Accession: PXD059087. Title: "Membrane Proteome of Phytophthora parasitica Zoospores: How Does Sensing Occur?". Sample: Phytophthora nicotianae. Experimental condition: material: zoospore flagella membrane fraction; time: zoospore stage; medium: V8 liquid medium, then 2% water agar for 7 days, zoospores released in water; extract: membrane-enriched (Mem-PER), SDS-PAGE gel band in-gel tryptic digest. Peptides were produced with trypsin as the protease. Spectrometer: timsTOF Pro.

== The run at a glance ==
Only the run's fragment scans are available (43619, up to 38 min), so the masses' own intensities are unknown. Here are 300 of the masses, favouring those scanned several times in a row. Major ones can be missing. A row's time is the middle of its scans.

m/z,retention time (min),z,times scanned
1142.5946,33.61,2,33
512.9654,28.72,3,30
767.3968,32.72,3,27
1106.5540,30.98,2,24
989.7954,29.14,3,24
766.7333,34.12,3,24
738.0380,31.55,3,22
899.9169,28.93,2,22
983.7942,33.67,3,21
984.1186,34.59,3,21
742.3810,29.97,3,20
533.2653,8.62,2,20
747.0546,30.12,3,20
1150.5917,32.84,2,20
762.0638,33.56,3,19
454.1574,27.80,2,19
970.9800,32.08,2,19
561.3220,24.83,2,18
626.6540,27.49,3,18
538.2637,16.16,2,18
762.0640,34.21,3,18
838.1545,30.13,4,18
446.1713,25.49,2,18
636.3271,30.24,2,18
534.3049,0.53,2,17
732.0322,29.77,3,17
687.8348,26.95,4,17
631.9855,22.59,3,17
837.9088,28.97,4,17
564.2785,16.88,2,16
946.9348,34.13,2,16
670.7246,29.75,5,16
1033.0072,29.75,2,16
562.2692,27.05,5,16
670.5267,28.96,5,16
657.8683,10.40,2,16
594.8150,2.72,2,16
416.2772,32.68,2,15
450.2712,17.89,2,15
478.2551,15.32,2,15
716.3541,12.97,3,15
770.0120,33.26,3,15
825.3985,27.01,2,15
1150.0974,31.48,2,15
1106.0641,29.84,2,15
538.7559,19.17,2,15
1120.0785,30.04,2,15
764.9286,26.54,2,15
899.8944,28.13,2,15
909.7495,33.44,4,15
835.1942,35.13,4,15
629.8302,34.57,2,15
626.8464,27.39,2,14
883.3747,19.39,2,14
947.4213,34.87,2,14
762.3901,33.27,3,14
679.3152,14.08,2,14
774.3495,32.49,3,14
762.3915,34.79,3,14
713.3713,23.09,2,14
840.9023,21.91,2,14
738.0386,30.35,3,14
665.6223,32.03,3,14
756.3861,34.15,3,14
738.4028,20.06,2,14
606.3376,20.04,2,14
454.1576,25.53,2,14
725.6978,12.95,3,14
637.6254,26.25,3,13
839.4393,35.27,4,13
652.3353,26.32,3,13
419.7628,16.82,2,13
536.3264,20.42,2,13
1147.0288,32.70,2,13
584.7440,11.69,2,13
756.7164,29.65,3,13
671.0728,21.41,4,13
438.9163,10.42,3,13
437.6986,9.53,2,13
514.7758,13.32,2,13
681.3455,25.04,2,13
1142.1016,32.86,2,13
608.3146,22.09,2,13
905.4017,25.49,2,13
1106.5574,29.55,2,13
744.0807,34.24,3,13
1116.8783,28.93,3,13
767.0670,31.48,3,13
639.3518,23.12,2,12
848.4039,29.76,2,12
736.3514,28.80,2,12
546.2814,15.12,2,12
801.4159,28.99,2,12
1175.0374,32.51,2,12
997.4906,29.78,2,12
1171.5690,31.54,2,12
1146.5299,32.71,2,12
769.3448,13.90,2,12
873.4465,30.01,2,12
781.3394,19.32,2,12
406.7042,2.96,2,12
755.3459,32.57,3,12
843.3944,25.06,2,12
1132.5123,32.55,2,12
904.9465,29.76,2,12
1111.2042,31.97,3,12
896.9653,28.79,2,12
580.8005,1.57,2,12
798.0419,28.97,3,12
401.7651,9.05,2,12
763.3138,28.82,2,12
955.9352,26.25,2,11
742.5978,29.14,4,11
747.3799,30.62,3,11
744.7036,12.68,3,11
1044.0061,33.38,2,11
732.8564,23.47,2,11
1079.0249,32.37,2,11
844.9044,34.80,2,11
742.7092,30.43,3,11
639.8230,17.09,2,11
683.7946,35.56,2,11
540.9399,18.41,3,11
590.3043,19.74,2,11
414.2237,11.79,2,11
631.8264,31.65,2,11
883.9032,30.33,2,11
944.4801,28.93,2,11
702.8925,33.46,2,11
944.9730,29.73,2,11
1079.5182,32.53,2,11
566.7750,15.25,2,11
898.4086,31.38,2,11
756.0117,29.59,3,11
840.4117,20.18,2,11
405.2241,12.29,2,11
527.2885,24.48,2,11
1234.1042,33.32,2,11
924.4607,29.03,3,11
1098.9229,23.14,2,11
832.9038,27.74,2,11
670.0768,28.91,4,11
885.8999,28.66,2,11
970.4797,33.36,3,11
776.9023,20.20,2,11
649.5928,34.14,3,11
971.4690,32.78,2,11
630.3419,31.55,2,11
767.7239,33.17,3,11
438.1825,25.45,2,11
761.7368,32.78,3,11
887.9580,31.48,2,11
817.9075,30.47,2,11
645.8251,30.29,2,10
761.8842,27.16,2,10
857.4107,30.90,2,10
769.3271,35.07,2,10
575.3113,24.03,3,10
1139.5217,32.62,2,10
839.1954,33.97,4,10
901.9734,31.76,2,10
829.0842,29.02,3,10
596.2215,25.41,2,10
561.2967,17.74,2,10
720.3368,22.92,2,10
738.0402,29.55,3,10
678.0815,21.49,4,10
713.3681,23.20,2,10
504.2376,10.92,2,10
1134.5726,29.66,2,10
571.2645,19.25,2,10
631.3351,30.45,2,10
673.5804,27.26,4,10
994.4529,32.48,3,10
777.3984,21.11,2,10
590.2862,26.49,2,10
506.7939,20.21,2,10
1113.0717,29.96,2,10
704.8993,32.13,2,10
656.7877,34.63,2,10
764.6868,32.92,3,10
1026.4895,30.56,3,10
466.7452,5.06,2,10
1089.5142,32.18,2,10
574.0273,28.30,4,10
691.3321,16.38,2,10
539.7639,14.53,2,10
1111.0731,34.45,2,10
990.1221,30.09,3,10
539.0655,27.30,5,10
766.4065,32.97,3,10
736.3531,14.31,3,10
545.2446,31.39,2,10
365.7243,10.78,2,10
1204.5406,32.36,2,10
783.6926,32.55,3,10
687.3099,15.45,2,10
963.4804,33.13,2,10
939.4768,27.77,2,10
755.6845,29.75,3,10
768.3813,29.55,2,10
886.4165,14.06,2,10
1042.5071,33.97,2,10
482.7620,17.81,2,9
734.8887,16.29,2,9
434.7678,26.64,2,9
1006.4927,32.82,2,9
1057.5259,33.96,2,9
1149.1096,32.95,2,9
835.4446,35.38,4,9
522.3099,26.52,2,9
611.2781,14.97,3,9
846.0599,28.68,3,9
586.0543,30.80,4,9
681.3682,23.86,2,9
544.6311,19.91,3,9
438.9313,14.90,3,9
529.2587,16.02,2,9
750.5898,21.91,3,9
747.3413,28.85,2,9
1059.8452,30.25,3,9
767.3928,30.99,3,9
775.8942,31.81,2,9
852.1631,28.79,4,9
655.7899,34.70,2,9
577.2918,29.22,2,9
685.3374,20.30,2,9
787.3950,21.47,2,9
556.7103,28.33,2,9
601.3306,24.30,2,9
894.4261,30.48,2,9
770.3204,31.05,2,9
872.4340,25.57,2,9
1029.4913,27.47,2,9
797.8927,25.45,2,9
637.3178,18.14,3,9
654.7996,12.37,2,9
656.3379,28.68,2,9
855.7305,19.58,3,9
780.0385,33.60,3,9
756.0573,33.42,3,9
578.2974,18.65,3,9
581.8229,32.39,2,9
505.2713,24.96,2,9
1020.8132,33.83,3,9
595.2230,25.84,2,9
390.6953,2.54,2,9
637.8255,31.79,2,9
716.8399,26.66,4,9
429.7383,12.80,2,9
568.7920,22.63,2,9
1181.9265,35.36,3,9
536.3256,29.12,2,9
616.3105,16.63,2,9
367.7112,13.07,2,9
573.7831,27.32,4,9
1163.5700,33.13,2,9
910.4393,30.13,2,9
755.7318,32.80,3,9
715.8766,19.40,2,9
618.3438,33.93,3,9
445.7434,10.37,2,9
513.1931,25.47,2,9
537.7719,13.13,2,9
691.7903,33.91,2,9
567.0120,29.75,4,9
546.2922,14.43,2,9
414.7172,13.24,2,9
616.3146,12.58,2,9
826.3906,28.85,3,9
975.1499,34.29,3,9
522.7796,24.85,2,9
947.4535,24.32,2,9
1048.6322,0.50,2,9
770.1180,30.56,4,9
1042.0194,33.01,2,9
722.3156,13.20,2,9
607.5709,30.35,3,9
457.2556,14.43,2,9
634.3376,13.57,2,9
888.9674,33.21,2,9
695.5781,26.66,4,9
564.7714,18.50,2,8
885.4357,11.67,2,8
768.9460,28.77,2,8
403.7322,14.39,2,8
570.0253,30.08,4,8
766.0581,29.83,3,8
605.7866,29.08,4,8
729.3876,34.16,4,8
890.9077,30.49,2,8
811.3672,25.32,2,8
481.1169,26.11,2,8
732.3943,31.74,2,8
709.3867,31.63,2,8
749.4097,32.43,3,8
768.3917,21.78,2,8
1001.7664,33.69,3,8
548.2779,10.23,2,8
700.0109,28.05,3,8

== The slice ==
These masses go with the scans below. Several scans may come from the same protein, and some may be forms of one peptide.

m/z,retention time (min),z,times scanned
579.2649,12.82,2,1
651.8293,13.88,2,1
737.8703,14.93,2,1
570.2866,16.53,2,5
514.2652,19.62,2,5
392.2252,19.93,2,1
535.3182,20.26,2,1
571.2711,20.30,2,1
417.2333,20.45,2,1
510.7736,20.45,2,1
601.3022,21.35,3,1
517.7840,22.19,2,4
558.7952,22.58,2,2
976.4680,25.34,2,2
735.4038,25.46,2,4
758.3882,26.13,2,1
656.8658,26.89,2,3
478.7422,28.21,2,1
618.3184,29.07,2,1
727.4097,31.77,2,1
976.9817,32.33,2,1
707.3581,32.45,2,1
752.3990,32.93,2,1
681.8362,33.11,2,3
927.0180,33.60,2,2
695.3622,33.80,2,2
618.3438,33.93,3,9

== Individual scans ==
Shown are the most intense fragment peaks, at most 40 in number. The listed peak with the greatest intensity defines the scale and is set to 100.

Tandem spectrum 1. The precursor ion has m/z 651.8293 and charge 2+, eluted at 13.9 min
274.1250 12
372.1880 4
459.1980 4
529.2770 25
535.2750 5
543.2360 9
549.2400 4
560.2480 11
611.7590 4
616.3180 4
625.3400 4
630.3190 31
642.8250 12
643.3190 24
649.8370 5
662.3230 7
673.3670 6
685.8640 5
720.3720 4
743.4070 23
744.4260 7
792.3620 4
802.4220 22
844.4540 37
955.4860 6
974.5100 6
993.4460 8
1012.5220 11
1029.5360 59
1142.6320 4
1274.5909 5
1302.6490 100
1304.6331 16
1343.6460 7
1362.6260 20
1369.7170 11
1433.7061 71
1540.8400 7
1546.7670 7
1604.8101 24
Fragment ions:
y4 529.28
y5 +T 630.32
y6 +L 743.41
y7 +T 844.45
y9 +GQ 1029.54
y10 +I 1142.63
b2 +C(+57.02)I 274.13
b4 +GQ 459.20
b5 +T 560.25
y8-NH3 955.49
y9-NH3 1012.52
prec-H2O++ 642.83
prec-NH3++ 643.32
prec 1302.65
Assignment: C(+57.02)IGQTLTPQER
Chance of being right: 0.99
Protein: Radial spoke head protein 9 homolog (AM588_10004627, A0A0W8D4I3)

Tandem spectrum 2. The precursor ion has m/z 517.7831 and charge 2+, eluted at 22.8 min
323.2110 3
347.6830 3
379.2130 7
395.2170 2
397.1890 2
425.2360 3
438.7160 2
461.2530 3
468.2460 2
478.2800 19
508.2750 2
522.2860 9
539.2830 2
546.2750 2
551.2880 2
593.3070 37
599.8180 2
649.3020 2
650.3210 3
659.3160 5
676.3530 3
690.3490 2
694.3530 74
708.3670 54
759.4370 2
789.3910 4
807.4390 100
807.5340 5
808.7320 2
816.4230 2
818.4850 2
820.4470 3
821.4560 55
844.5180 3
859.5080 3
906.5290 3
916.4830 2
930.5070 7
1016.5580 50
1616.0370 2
Fragment ions:
y3 +GFR 379.21
y4 +V 478.28
y5 +D 593.31
y6 +T 694.35
y6++ 347.68
y7 +I 807.44
y4-NH3 461.25
y6-H2O 676.35
y7-H2O++ 395.22
b3-H2O 323.21
b4-NH3 425.24
b5-H2O 539.28
Assignment: QVITDVGFR
Chance of being right: 0.95
Protein: Hyaluronan/mRNA-binding protein domain-containing protein (AM587_10010807, A0A0W8C460)

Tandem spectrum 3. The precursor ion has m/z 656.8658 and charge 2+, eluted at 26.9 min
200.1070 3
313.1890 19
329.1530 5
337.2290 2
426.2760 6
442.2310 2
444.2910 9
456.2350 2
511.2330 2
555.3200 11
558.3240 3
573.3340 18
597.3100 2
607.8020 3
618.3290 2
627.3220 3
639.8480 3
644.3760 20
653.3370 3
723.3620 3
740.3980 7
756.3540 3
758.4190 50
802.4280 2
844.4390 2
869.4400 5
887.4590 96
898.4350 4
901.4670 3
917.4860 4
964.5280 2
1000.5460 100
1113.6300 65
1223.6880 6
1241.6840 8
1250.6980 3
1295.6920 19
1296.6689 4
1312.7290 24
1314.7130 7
Fragment ions:
y4 444.29
y5 +E 573.33
y6 +A 644.38
y7 +N 758.42
y8 +E 887.46
y9 +I 1000.55
y10 +I 1113.63
y11 +Q 1241.68
b3 +AQI 313.19
b4 +I 426.28
b5 +E 555.32
b7 +NA 740.40
b8 +E 869.44
y11-H2O 1223.69
b7-NH3 723.36
prec 1312.73
Assignment: AQIIENAEGLVR
Chance of being right: 0.99
Protein: Radial spoke head protein 9 homolog (AM588_10004627, A0A0W8D4I3)

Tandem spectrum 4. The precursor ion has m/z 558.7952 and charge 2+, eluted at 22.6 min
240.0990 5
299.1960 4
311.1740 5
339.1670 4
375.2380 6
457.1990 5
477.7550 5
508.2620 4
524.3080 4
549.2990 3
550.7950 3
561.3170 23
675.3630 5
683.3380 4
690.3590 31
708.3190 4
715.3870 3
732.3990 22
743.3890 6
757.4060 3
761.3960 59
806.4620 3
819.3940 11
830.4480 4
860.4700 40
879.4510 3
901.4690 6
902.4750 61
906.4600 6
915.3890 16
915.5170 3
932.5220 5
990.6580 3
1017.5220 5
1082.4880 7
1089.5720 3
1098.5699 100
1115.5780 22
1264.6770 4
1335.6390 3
Fragment ions:
y3 +LSR 375.24
y4 +W 561.32
y5 +E 690.36
y6 +A 761.40
y7 +V 860.47
y6-H2O 743.39
b2-NH3 240.10
b3-NH3 339.17
Assignment: QQVAEWLSR
Chance of being right: 0.99
Protein: Uncharacterized protein (L915_04384, W2HA96)

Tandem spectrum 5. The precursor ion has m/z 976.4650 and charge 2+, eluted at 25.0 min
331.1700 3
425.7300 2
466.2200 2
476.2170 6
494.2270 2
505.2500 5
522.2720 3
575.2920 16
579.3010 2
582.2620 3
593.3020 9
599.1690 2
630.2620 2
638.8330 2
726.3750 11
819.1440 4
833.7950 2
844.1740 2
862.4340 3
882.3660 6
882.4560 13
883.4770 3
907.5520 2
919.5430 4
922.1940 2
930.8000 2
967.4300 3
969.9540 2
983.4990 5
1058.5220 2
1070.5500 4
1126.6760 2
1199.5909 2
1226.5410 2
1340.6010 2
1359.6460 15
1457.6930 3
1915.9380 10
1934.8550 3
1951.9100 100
Fragment ions:
y5 579.30
y6 +F 726.38
y8 +GV 882.46
y9 +T 983.50
y10 +S 1070.55
y11 +E 1199.59
b5 494.23
b6 +V 593.30
b8 +C(+57.02)E 882.37
b12 1226.54
b5-H2O 476.22
b6-H2O 575.29
prec-H2O++ 967.43
prec 1951.91
Assignment: ASATYVC(+57.02)ESTGVFTTTEK
Chance of being right: 0.90
Protein: a variant or close relative of Glyceraldehyde-3-phosphate dehydrogenase (AM588_10000198, A0A0W8CA57)

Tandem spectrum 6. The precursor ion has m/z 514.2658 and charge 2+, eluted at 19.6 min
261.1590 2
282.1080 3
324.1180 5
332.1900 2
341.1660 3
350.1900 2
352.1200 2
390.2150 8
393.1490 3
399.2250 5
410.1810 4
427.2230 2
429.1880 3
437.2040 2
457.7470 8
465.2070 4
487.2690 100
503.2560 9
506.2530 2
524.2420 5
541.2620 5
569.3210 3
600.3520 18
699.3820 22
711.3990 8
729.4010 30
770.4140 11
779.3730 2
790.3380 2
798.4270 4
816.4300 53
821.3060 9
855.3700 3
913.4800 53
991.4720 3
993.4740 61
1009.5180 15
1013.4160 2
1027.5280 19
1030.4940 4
Fragment ions:
y3 +WGK 390.22
y4 +P 487.27
y5 +I 600.35
y6 +E 729.40
y7 +S 816.43
y8 +P 913.48
b5 541.26
y7-H2O 798.43
b3-NH3 282.11
b5-NH3 524.24
prec 1027.53
int. PSEI 427.22
Assignment: NPSEIPWGK
Chance of being right: 0.99
Protein: Glyceraldehyde-3-phosphate dehydrogenase (AM588_10000198, A0A0W8CA57)

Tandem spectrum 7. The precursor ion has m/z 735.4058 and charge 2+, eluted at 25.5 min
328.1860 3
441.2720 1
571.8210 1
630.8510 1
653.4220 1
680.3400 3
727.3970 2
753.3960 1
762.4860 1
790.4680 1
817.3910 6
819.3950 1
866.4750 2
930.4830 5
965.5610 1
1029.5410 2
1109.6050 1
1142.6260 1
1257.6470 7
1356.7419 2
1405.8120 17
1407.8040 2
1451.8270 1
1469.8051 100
Fragment ions:
y6 680.34
y7 +H 817.39
y8 +L 930.48
y9 +V 1029.54
y10 +L 1142.63
y10++ 571.82
y11 +D 1257.65
y12 +V 1356.74
b3 +LVD 328.19
b4 +L 441.27
b6 +VL 653.42
b7 +H 790.47
b10 +M(+15.99)AT 1109.61
y7-CH4SO 753.40
y8-CH4SO 866.48
a7 762.49
prec 1469.81
Assignment: LVDLVLHM(+15.99)ATVDK
Chance of being right: 0.99
Protein: Glyceraldehyde-3-phosphate dehydrogenase (AM588_10000198, A0A0W8CA57)

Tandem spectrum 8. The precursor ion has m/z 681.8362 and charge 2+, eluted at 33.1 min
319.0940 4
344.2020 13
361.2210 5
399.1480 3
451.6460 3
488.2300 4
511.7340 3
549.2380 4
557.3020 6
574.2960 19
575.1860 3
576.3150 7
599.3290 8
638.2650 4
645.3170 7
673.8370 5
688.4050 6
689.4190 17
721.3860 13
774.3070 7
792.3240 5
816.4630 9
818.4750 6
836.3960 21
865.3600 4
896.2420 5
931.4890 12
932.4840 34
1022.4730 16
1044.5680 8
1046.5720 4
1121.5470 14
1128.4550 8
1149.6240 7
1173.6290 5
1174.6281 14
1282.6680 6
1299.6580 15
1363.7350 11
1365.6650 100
Fragment ions:
y3 +VSR 361.22
y6 +LDV 688.41
y7 +Q 816.46
y8 +D 931.49
y9 +L 1044.57
y10 +E 1173.63
b2 +(+42.01)-M(+15.99)E 319.09
y5-H2O 557.30
Assignment: (+42.01)-M(+15.99)ELDQLDVVSR
Chance of being right: 0.90
Protein: Radial spoke head protein 9 homolog (AM588_10004627, A0A0W8D4I3)

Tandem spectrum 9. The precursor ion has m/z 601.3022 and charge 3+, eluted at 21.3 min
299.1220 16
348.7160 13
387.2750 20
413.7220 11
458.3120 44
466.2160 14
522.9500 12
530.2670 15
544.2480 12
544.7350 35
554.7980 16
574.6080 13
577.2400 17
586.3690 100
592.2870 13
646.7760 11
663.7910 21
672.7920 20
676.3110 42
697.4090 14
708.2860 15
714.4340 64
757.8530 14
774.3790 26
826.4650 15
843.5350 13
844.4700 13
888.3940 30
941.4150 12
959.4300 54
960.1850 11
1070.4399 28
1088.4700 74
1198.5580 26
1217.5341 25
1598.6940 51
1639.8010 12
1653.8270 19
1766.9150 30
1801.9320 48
Fragment ions:
y3 +VIR 387.28
y4 +A 458.31
y5 +Q 586.37
y6 +Q 714.43
b4 577.24
b5 +V 676.31
b7 +PD 888.39
b8 +A 959.43
b9 +E 1088.47
b9++ 544.74
b11++ +QQ 672.79
b13++ +AV 757.85
y6-NH3 697.41
y7-NH3++ 413.72
y10-H2O++ 554.80
b8-H2O 941.42
b11-H2O++ 663.79
Assignment: FYEHVPDAEQQAVIR
Chance of being right: 0.99
Protein: AP complex subunit sigma (AM587_10016782, W2P5M6)

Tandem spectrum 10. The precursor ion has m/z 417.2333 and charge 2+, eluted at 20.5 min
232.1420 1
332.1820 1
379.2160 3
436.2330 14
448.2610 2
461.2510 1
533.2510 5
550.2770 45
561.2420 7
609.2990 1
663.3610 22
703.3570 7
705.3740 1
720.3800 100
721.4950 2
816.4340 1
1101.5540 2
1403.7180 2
Fragment ions:
y2 +GR 232.14
y4 +GF 436.23
y5 +N 550.28
y6 +I 663.36
y6++ 332.18
y7 +G 720.38
y5-NH3 533.25
y7-NH3 703.36
Assignment: IGINGFGR
Chance of being right: 0.99
Protein: Glyceraldehyde-3-phosphate dehydrogenase (AM588_10000198, A0A0W8CA57)

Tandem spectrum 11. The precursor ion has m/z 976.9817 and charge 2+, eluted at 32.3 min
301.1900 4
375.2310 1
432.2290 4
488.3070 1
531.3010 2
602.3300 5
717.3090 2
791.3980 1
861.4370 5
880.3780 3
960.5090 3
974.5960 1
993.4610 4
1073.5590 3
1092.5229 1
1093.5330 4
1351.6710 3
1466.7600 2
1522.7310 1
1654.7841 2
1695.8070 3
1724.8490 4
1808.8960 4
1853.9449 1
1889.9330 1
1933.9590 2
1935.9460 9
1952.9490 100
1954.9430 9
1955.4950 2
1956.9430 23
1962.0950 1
Fragment ions:
y3 +PGK 301.19
y4 +M 432.23
y5 +V 531.30
y6 +A 602.33
y8 +C(+57.02)V 861.44
y9 +V 960.51
y12 +DYL 1351.67
b7 717.31
b8 +Y 880.38
b9 +L 993.46
b10 +V 1092.52
prec 1952.95
Assignment: VSGETQDYLVC(+57.02)VAVMPGK
Chance of being right: 0.99
Protein: Radial spoke head protein 9 homolog (AM588_10004627, A0A0W8D4I3)

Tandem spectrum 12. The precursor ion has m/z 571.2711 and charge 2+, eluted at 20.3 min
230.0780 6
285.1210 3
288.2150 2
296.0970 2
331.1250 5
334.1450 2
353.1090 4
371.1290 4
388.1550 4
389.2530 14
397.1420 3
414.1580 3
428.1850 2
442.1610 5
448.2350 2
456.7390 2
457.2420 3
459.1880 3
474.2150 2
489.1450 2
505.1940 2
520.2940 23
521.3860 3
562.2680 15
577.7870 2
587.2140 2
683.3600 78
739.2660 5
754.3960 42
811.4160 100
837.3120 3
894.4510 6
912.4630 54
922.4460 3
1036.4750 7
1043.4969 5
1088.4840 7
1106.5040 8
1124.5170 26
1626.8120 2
Fragment ions:
y3 +TLR 389.25
y4 +M 520.29
y5 +Y 683.36
y6 +A 754.40
y7 +G 811.42
y8 +T 912.46
y8++ 456.74
b2 +DN 230.08
b3 +T 331.13
b4 +G 388.16
b5 +A 459.19
y8-H2O 894.45
b5-NH3 442.16
b8-NH3 837.31
prec-H2O++ 562.27
Assignment: DNTGAYMTLR
Chance of being right: 0.99
Protein: Radial spoke head protein 9 homolog (AM588_10004627, A0A0W8D4I3)

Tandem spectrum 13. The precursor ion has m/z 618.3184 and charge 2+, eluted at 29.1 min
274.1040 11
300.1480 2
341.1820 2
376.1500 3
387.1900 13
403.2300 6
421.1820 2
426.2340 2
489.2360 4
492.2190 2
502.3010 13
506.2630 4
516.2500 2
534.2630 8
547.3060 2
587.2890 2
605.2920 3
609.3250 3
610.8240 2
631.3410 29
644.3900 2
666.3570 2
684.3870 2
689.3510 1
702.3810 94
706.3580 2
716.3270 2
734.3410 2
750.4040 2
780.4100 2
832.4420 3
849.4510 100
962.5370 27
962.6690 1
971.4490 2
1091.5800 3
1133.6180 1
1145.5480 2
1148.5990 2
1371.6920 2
Fragment ions:
y3 +EVR 403.23
y4 +V 502.30
y5 +E 631.34
y6 +A 702.38
y7 +F 849.45
y8 +L 962.54
y9 +E 1091.58
y10 +G 1148.60
b3 +SGE 274.10
b4 +L 387.19
b5 +F 534.26
b6 +A 605.29
b7 +E 734.34
b5-H2O 516.25
b6-H2O 587.29
b7-H2O 716.33
a5 506.26
Assignment: SGELFAEVEVR
Chance of being right: 0.99
Protein: Hyaluronan/mRNA-binding protein domain-containing protein (AM587_10010807, A0A0W8C460)

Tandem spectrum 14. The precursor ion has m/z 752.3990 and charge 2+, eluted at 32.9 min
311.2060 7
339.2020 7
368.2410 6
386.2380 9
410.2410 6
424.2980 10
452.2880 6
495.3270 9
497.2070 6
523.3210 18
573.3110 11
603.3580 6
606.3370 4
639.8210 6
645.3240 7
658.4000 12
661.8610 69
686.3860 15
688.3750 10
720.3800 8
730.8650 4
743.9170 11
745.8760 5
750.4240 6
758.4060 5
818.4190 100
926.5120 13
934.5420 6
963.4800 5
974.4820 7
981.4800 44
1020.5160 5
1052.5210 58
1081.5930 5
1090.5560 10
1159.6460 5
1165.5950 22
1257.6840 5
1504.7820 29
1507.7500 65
Fragment ions:
y5 606.34
y7 +PD 818.42
y8 +Y 981.48
y9 +A 1052.52
y10 +L 1165.60
y12++ +PI 688.38
b4 339.20
b5 +L 452.29
b6 +A 523.32
b7 +Y 686.39
y8-H2O 963.48
a4 311.21
a6 495.33
Assignment: AGPILAYPDNVFAR
Chance of being right: 0.90
Protein: Pyrroline-5-carboxylate reductase catalytic N-terminal domain-containing protein (AM587_10017058, A0A0W8D2X9)

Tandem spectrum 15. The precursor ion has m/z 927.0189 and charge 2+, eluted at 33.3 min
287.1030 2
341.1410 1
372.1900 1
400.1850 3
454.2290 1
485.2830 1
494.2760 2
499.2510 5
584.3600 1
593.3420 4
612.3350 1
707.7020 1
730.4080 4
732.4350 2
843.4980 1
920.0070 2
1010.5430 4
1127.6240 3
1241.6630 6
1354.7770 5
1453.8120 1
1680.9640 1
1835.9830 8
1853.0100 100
Fragment ions:
y4 494.28
y5 +V 593.34
y6 +H 730.41
y7 +I 843.50
y10 +GQV 1127.62
y11 +N 1241.66
y12 +I 1354.78
y13 +V 1453.81
y15 +NL 1680.96
b3 +DGN 287.10
b4 +L 400.19
b5 +V 499.25
b6 +I 612.34
b10 1010.54
a4 372.19
prec 1853.01
Assignment: DGNLVINGQVIHVFTAR
Chance of being right: 0.90
Protein: Glyceraldehyde-3-phosphate dehydrogenase (AM588_10000198, A0A0W8CA57)

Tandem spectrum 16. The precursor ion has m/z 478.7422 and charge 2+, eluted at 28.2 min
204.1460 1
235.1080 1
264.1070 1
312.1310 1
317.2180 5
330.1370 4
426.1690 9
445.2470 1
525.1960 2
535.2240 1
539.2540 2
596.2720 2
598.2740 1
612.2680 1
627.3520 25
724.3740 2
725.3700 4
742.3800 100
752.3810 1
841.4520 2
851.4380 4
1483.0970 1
Fragment ions:
y3 +LGK 317.22
y5 +FY 627.35
y6 +D 742.38
y7 +V 841.45
y6-H2O 724.37
int. DFY 426.17
int. DFYL 539.25
Assignment: DVDFYLGK
Chance of being right: 0.99
Protein: 60S ribosomal protein L35a (AM587_10007804, W2MMQ6)

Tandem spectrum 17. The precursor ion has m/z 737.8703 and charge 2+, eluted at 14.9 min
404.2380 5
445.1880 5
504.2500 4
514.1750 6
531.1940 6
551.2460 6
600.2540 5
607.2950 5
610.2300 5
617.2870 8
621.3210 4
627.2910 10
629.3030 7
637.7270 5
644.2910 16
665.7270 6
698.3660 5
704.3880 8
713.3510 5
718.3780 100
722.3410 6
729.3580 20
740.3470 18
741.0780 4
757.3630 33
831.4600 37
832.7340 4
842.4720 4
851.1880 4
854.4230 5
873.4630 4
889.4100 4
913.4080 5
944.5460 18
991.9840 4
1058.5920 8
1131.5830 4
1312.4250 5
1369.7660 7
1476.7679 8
Fragment ions:
y7 621.32
y8 +P 718.38
y9 +I 831.46
y10 +I 944.55
y11 +N 1058.59
b5 531.19
b6 +I 644.29
b7 +I 757.36
b8 +P 854.42
b5-NH3 514.18
b7-NH3 740.35
prec-NH3++ 729.36
Assignment: GC(+71.04)GQNIIPSSTGAAK
Chance of being right: 0.35
Protein: Glyceraldehyde-3-phosphate dehydrogenase (AM588_10000198, A0A0W8CA57), if the peptide is right

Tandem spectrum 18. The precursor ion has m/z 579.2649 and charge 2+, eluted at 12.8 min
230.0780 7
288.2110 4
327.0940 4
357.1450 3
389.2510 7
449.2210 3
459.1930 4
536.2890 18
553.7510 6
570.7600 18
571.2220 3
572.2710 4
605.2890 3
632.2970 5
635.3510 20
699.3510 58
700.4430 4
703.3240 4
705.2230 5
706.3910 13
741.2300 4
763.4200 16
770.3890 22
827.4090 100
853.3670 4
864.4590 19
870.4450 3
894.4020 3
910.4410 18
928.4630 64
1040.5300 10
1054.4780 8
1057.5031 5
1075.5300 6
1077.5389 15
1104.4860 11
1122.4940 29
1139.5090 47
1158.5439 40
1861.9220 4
Compared with scan 12, the neutral mass is about 15.99 Da heavier. The peaks in common include scan 12's b2 and y3. Shifted by that mass: scan 12's y4 to 536.29, y5 to 699.35, y6 to 770.39, y7 to 827.41, y8 to 928.46.
Fragment ions:
y3 +TLR 389.25
y4 +M(+15.99) 536.29
y5 +Y 699.35
y6 +A 770.39
y7 +G 827.41
y8 +T 928.46
b2 +DN 230.08
y5-CH4SO 635.35
y6-CH4SO 706.39
y8-CH4SO 864.46
y8-H2O 910.44
prec-NH3++ 570.76
Assignment: DNTGAYM(+15.99)TLR
Chance of being right: 0.99
Protein: Radial spoke head protein 9 homolog (AM588_10004627, A0A0W8D4I3)

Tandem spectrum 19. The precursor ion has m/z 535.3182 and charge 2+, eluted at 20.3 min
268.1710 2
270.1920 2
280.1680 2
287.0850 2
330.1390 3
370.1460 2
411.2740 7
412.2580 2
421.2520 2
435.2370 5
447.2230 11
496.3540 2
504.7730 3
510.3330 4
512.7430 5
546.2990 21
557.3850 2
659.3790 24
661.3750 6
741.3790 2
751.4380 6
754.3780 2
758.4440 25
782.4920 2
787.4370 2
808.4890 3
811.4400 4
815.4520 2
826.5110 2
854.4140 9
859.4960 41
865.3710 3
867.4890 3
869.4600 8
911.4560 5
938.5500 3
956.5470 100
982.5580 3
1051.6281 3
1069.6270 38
Fragment ions:
y4 447.22
y5 +V 546.30
y6 +I 659.38
y7 +V 758.44
y8 +T 859.50
y9 +P 956.55
y8-H2O++ 421.25
y9-H2O 938.55
prec 1069.63
int. PTVIV 510.33
Assignment: IPTVIVGENK
Chance of being right: 0.99
Protein: Cytosine deaminase (L917_07866, W2L9P3)

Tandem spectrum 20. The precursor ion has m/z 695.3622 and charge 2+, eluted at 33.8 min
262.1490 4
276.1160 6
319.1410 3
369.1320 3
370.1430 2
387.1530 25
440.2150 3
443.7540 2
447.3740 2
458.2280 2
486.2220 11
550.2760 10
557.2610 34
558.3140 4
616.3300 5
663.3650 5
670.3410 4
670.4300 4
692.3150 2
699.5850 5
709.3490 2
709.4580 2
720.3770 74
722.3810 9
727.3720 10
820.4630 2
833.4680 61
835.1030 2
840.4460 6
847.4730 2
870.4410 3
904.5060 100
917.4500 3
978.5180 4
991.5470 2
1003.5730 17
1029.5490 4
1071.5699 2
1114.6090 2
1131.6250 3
Relative to scan 10, this peptide measures about 556.26 Da heavier. The peaks in common include scan 10's y5, y6 and y7.
Fragment ions:
y5 550.28
y6 +I 663.37
y7 +G 720.38
y8 +I 833.47
y9 +A 904.51
y10 +V 1003.57
y11 +Q 1131.63
b3 +(+42.01)-SEQ 387.15
b4 +V 486.22
b5 +A 557.26
b6 +I 670.34
b7 +G 727.37
b8 +I 840.45
y11-NH3 1114.61
b7-H2O 709.35
a4 458.23
int. NGF 319.14
Assignment: (+42.01)-SEQVAIGINGFGR
Chance of being right: 0.99
Protein: Glyceraldehyde-3-phosphate dehydrogenase (AM588_10000198, A0A0W8CA57)

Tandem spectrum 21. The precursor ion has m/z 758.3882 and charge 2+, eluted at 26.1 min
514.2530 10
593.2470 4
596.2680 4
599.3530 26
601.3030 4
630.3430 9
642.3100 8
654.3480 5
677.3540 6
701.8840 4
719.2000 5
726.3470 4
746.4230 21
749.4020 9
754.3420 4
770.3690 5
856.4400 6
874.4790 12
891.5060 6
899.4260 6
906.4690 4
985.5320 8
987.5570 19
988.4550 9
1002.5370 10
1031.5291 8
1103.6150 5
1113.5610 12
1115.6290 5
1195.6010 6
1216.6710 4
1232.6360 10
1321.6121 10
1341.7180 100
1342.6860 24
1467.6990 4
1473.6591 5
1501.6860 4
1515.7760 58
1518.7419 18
Fragment ions:
y5 599.35
y6 +F 746.42
y7 +Q 874.48
y8 +Q 1002.54
y9 +L 1115.63
y11 +PE 1341.72
b5 514.25
b6 +Q 642.31
b7 +Q 770.37
b8-H2O 899.43
prec 1515.78
Assignment: SSPELQQFPQLNK
Chance of being right: 0.90
Protein: Radial spoke head protein 9 homolog (AM588_10004627, A0A0W8D4I3)

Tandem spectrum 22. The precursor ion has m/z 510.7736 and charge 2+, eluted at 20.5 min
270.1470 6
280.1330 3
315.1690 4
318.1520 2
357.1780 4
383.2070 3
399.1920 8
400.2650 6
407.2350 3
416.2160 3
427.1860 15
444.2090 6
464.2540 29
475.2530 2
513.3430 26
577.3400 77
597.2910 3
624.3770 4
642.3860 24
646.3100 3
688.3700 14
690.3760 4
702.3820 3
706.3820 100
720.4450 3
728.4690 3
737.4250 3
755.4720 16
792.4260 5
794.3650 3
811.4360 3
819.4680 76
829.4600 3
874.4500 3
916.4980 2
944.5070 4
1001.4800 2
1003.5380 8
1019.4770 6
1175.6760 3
Fragment ions:
y3 +M(+15.99)LK 407.24
y4 +G 464.25
y5 +L 577.34
y6 +E 706.38
y7 +L 819.47
b3 +SNL 315.17
b4 +E 444.21
b8 874.45
y5-CH4SO 513.34
y6-CH4SO 642.39
y6-H2O 688.37
y7-CH4SO 755.47
y8-NH3 916.50
b4-NH3 427.19
b6-NH3 597.29
a4 416.22
int. LGM(+15.99) 318.15
int. NLE 357.18
Assignment: SNLELGM(+15.99)LK
Chance of being right: 0.99
Protein: Radial spoke head protein 9 homolog (AM588_10004627, A0A0W8D4I3)

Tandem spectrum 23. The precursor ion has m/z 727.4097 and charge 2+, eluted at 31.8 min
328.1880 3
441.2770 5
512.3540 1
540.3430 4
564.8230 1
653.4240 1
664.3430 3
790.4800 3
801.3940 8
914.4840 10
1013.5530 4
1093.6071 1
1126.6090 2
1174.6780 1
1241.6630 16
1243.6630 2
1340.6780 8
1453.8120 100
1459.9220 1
Compared with scan 7, this peptide measures about 15.99 Da lighter. Recurring here: that scan's b3, b4, b6 and b7. Moved by the same mass: that scan's b10 to 1093.61, y6 to 664.34, y7 to 801.39, y8 to 914.48, y9 to 1013.55.
Fragment ions:
y6 664.34
y7 +H 801.39
y8 +L 914.48
y9 +V 1013.55
y10 +L 1126.61
y11 +D 1241.66
b3 +LVD 328.19
b4 +L 441.28
b5 +V 540.34
b6 +L 653.42
b7 +H 790.48
b10 +MAT 1093.61
b11-H2O 1174.68
prec 1453.81
Assignment: LVDLVLHMATVDK
Chance of being right: 0.99
Protein: Glyceraldehyde-3-phosphate dehydrogenase (AM588_10000198, A0A0W8CA57)

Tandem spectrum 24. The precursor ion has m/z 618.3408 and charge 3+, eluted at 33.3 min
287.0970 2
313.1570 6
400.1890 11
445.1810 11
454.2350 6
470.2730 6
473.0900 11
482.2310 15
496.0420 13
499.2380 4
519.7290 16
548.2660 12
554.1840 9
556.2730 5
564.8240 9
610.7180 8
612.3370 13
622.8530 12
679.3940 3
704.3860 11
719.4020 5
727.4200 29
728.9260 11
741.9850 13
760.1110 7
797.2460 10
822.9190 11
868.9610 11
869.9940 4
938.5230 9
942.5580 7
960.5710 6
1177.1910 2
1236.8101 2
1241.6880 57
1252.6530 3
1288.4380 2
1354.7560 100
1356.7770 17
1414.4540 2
Same neutral mass as scan 15, at another charge and at about the same time. Recurring here: that scan's b3, b4, b6, y11 and y12.
Fragment ions:
y8 942.56
y11 +NGQ 1241.69
y12 +I 1354.76
y13++ +V 727.42
b3 +DGN 287.10
b4 +L 400.19
b6 +VI 612.34
b5-NH3 482.23
Assignment: DGNLVINGQVIHVFTAR
Chance of being right: 0.90
Protein: Glyceraldehyde-3-phosphate dehydrogenase (AM588_10000198, A0A0W8CA57)

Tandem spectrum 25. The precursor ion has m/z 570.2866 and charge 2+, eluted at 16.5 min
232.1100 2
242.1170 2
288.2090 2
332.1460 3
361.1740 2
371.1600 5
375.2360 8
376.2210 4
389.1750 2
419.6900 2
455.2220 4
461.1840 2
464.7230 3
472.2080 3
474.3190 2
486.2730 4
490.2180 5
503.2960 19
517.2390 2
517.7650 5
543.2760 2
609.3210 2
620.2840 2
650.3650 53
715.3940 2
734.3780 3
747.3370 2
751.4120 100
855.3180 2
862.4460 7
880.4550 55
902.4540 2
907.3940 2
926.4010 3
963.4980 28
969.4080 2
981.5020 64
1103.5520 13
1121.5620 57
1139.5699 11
Fragment ions:
y3 +SLR 375.24
y4 +Q 503.30
y5 +F 650.37
y6 +T 751.41
y7 +E 880.46
y8 +T 981.50
b5 490.22
y4-NH3 486.27
y7-H2O 862.45
y8-H2O 963.50
y9-H2O++ 517.77
b3-H2O 242.12
b4-H2O 371.16
b5-H2O 472.21
b7-H2O 747.34
prec 1139.57
int. TET 332.15
Assignment: SATETFQSLR
Chance of being right: 0.99
Protein: Radial spoke head protein 9 homolog (AM588_10004627, A0A0W8D4I3)

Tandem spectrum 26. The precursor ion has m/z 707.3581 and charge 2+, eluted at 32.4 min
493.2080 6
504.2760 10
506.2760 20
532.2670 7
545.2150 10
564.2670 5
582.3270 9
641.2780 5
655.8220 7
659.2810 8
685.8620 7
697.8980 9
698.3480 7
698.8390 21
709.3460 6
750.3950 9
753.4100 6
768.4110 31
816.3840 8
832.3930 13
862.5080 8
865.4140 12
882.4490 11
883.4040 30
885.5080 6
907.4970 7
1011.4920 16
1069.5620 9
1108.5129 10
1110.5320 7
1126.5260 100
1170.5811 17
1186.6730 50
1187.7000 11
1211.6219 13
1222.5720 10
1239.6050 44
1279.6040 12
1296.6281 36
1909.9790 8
Fragment ions:
y5 532.27
y7 +WN 832.39
y10 +PQL 1170.58
b5 582.33
b6 +W 768.41
b7 +N 882.45
b8 +E 1011.49
b9 +D 1126.53
b10 +I 1239.61
b11 +G 1296.63
b6-H2O 750.40
b7-NH3 865.41
b9-H2O 1108.51
b10-NH3 1222.57
b11-NH3 1279.60
prec-H2O++ 698.35
prec-NH3++ 698.84
Assignment: DKPQLWNEDIGV
Chance of being right: 0.99
Protein: Cytosine deaminase (L917_07866, W2L9P3)

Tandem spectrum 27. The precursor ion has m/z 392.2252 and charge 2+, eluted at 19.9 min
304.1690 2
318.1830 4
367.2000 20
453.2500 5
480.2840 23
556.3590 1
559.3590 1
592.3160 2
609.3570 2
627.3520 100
Fragment ions:
y3 +GYK 367.20
y4 +L 480.28
y5 +F 627.35
b3 +GVF 304.17
int. FLG 318.18
Assignment: GVFLGYK
Chance of being right: 0.98
Protein: 60S ribosomal protein L35a (AM587_10007804, W2MMQ6)

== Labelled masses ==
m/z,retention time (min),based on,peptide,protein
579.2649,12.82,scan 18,DNTGAYM(+15.99)TLR,Radial spoke head protein 9 homolog (A0A0W8D4I3)
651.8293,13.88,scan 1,C(+57.02)IGQTLTPQER,Radial spoke head protein 9 homolog (A0A0W8D4I3)
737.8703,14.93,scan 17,GC(+71.04)GQNIIPSSTGAAK (only a guess),"Glyceraldehyde-3-phosphate dehydrogenase (A0A0W8CA57), if the peptide is right"
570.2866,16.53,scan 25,SATETFQSLR,Radial spoke head protein 9 homolog (A0A0W8D4I3)
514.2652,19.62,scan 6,NPSEIPWGK,Glyceraldehyde-3-phosphate dehydrogenase (A0A0W8CA57)
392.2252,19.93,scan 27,GVFLGYK,60S ribosomal protein L35a (W2MMQ6)
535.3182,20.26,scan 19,IPTVIVGENK,Cytosine deaminase (W2L9P3)
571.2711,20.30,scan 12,DNTGAYMTLR,Radial spoke head protein 9 homolog (A0A0W8D4I3)
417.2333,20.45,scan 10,IGINGFGR,Glyceraldehyde-3-phosphate dehydrogenase (A0A0W8CA57)
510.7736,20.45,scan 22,SNLELGM(+15.99)LK,Radial spoke head protein 9 homolog (A0A0W8D4I3)
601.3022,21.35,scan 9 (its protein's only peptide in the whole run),FYEHVPDAEQQAVIR,AP complex subunit sigma (W2P5M6) (rests on one peptide)
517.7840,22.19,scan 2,QVITDVGFR,Hyaluronan/mRNA-binding protein domain-containing protein (A0A0W8C460)
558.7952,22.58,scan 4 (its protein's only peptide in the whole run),QQVAEWLSR,Uncharacterized protein (W2HA96) (rests on one peptide)
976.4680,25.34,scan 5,ASATYVC(+57.02)ESTGVFTTTEK,a variant or close relative of Glyceraldehyde-3-phosphate dehydrogenase (A0A0W8CA57)
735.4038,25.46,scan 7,LVDLVLHM(+15.99)ATVDK,Glyceraldehyde-3-phosphate dehydrogenase (A0A0W8CA57)
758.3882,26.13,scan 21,SSPELQQFPQLNK,Radial spoke head protein 9 homolog (A0A0W8D4I3)
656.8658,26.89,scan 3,AQIIENAEGLVR,Radial spoke head protein 9 homolog (A0A0W8D4I3)
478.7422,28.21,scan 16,DVDFYLGK,60S ribosomal protein L35a (W2MMQ6)
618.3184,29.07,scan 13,SGELFAEVEVR,Hyaluronan/mRNA-binding protein domain-containing protein (A0A0W8C460)
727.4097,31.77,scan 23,LVDLVLHMATVDK,Glyceraldehyde-3-phosphate dehydrogenase (A0A0W8CA57)
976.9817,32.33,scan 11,VSGETQDYLVC(+57.02)VAVMPGK,Radial spoke head protein 9 homolog (A0A0W8D4I3)
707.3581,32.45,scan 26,DKPQLWNEDIGV,Cytosine deaminase (W2L9P3)
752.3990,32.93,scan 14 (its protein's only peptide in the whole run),AGPILAYPDNVFAR,Pyrroline-5-carboxylate reductase catalytic N-terminal domain-containing protein (A0A0W8D2X9) (rests on one peptide)
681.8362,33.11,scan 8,(+42.01)-M(+15.99)ELDQLDVVSR,Radial spoke head protein 9 homolog (A0A0W8D4I3)
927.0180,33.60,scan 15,DGNLVINGQVIHVFTAR,Glyceraldehyde-3-phosphate dehydrogenase (A0A0W8CA57)
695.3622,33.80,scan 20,(+42.01)-SEQVAIGINGFGR,Glyceraldehyde-3-phosphate dehydrogenase (A0A0W8CA57)
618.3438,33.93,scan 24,DGNLVINGQVIHVFTAR,Glyceraldehyde-3-phosphate dehydrogenase (A0A0W8CA57)

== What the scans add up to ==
- Scans 1, 3, 8, 11, 12, 18, 21, 22 and 25: 8 peptides of Radial spoke head protein 9 homolog (AM588_10004627, A0A0W8D4I3). These scans cover residues 1-31, 33-42, 47-64, 88-100, 202-213 and 234-243 of its 279 residues.
- Scans 2 and 13: 2 peptides of Hyaluronan/mRNA-binding protein domain-containing protein (AM587_10010807, A0A0W8C460). These scans cover residues 167-177 and 217-225 of its 280 residues.
- Scans 5, 6, 7, 10, 15, 20, 23 and 24: 6 peptides of Glyceraldehyde-3-phosphate dehydrogenase (AM588_10000198, A0A0W8CA57) or of its close relatives. Scan 17 may belong here too.
- Scans 16 and 27: 2 peptides of 60S ribosomal protein L35a (AM587_10007804, W2MMQ6). These scans cover residues 15-21 and 44-51 of its 111 residues.
- Scans 19 and 26: 2 peptides of Cytosine deaminase (L917_07866, W2L9P3). These scans cover residues 91-100 and 134-145 of its 145 residues.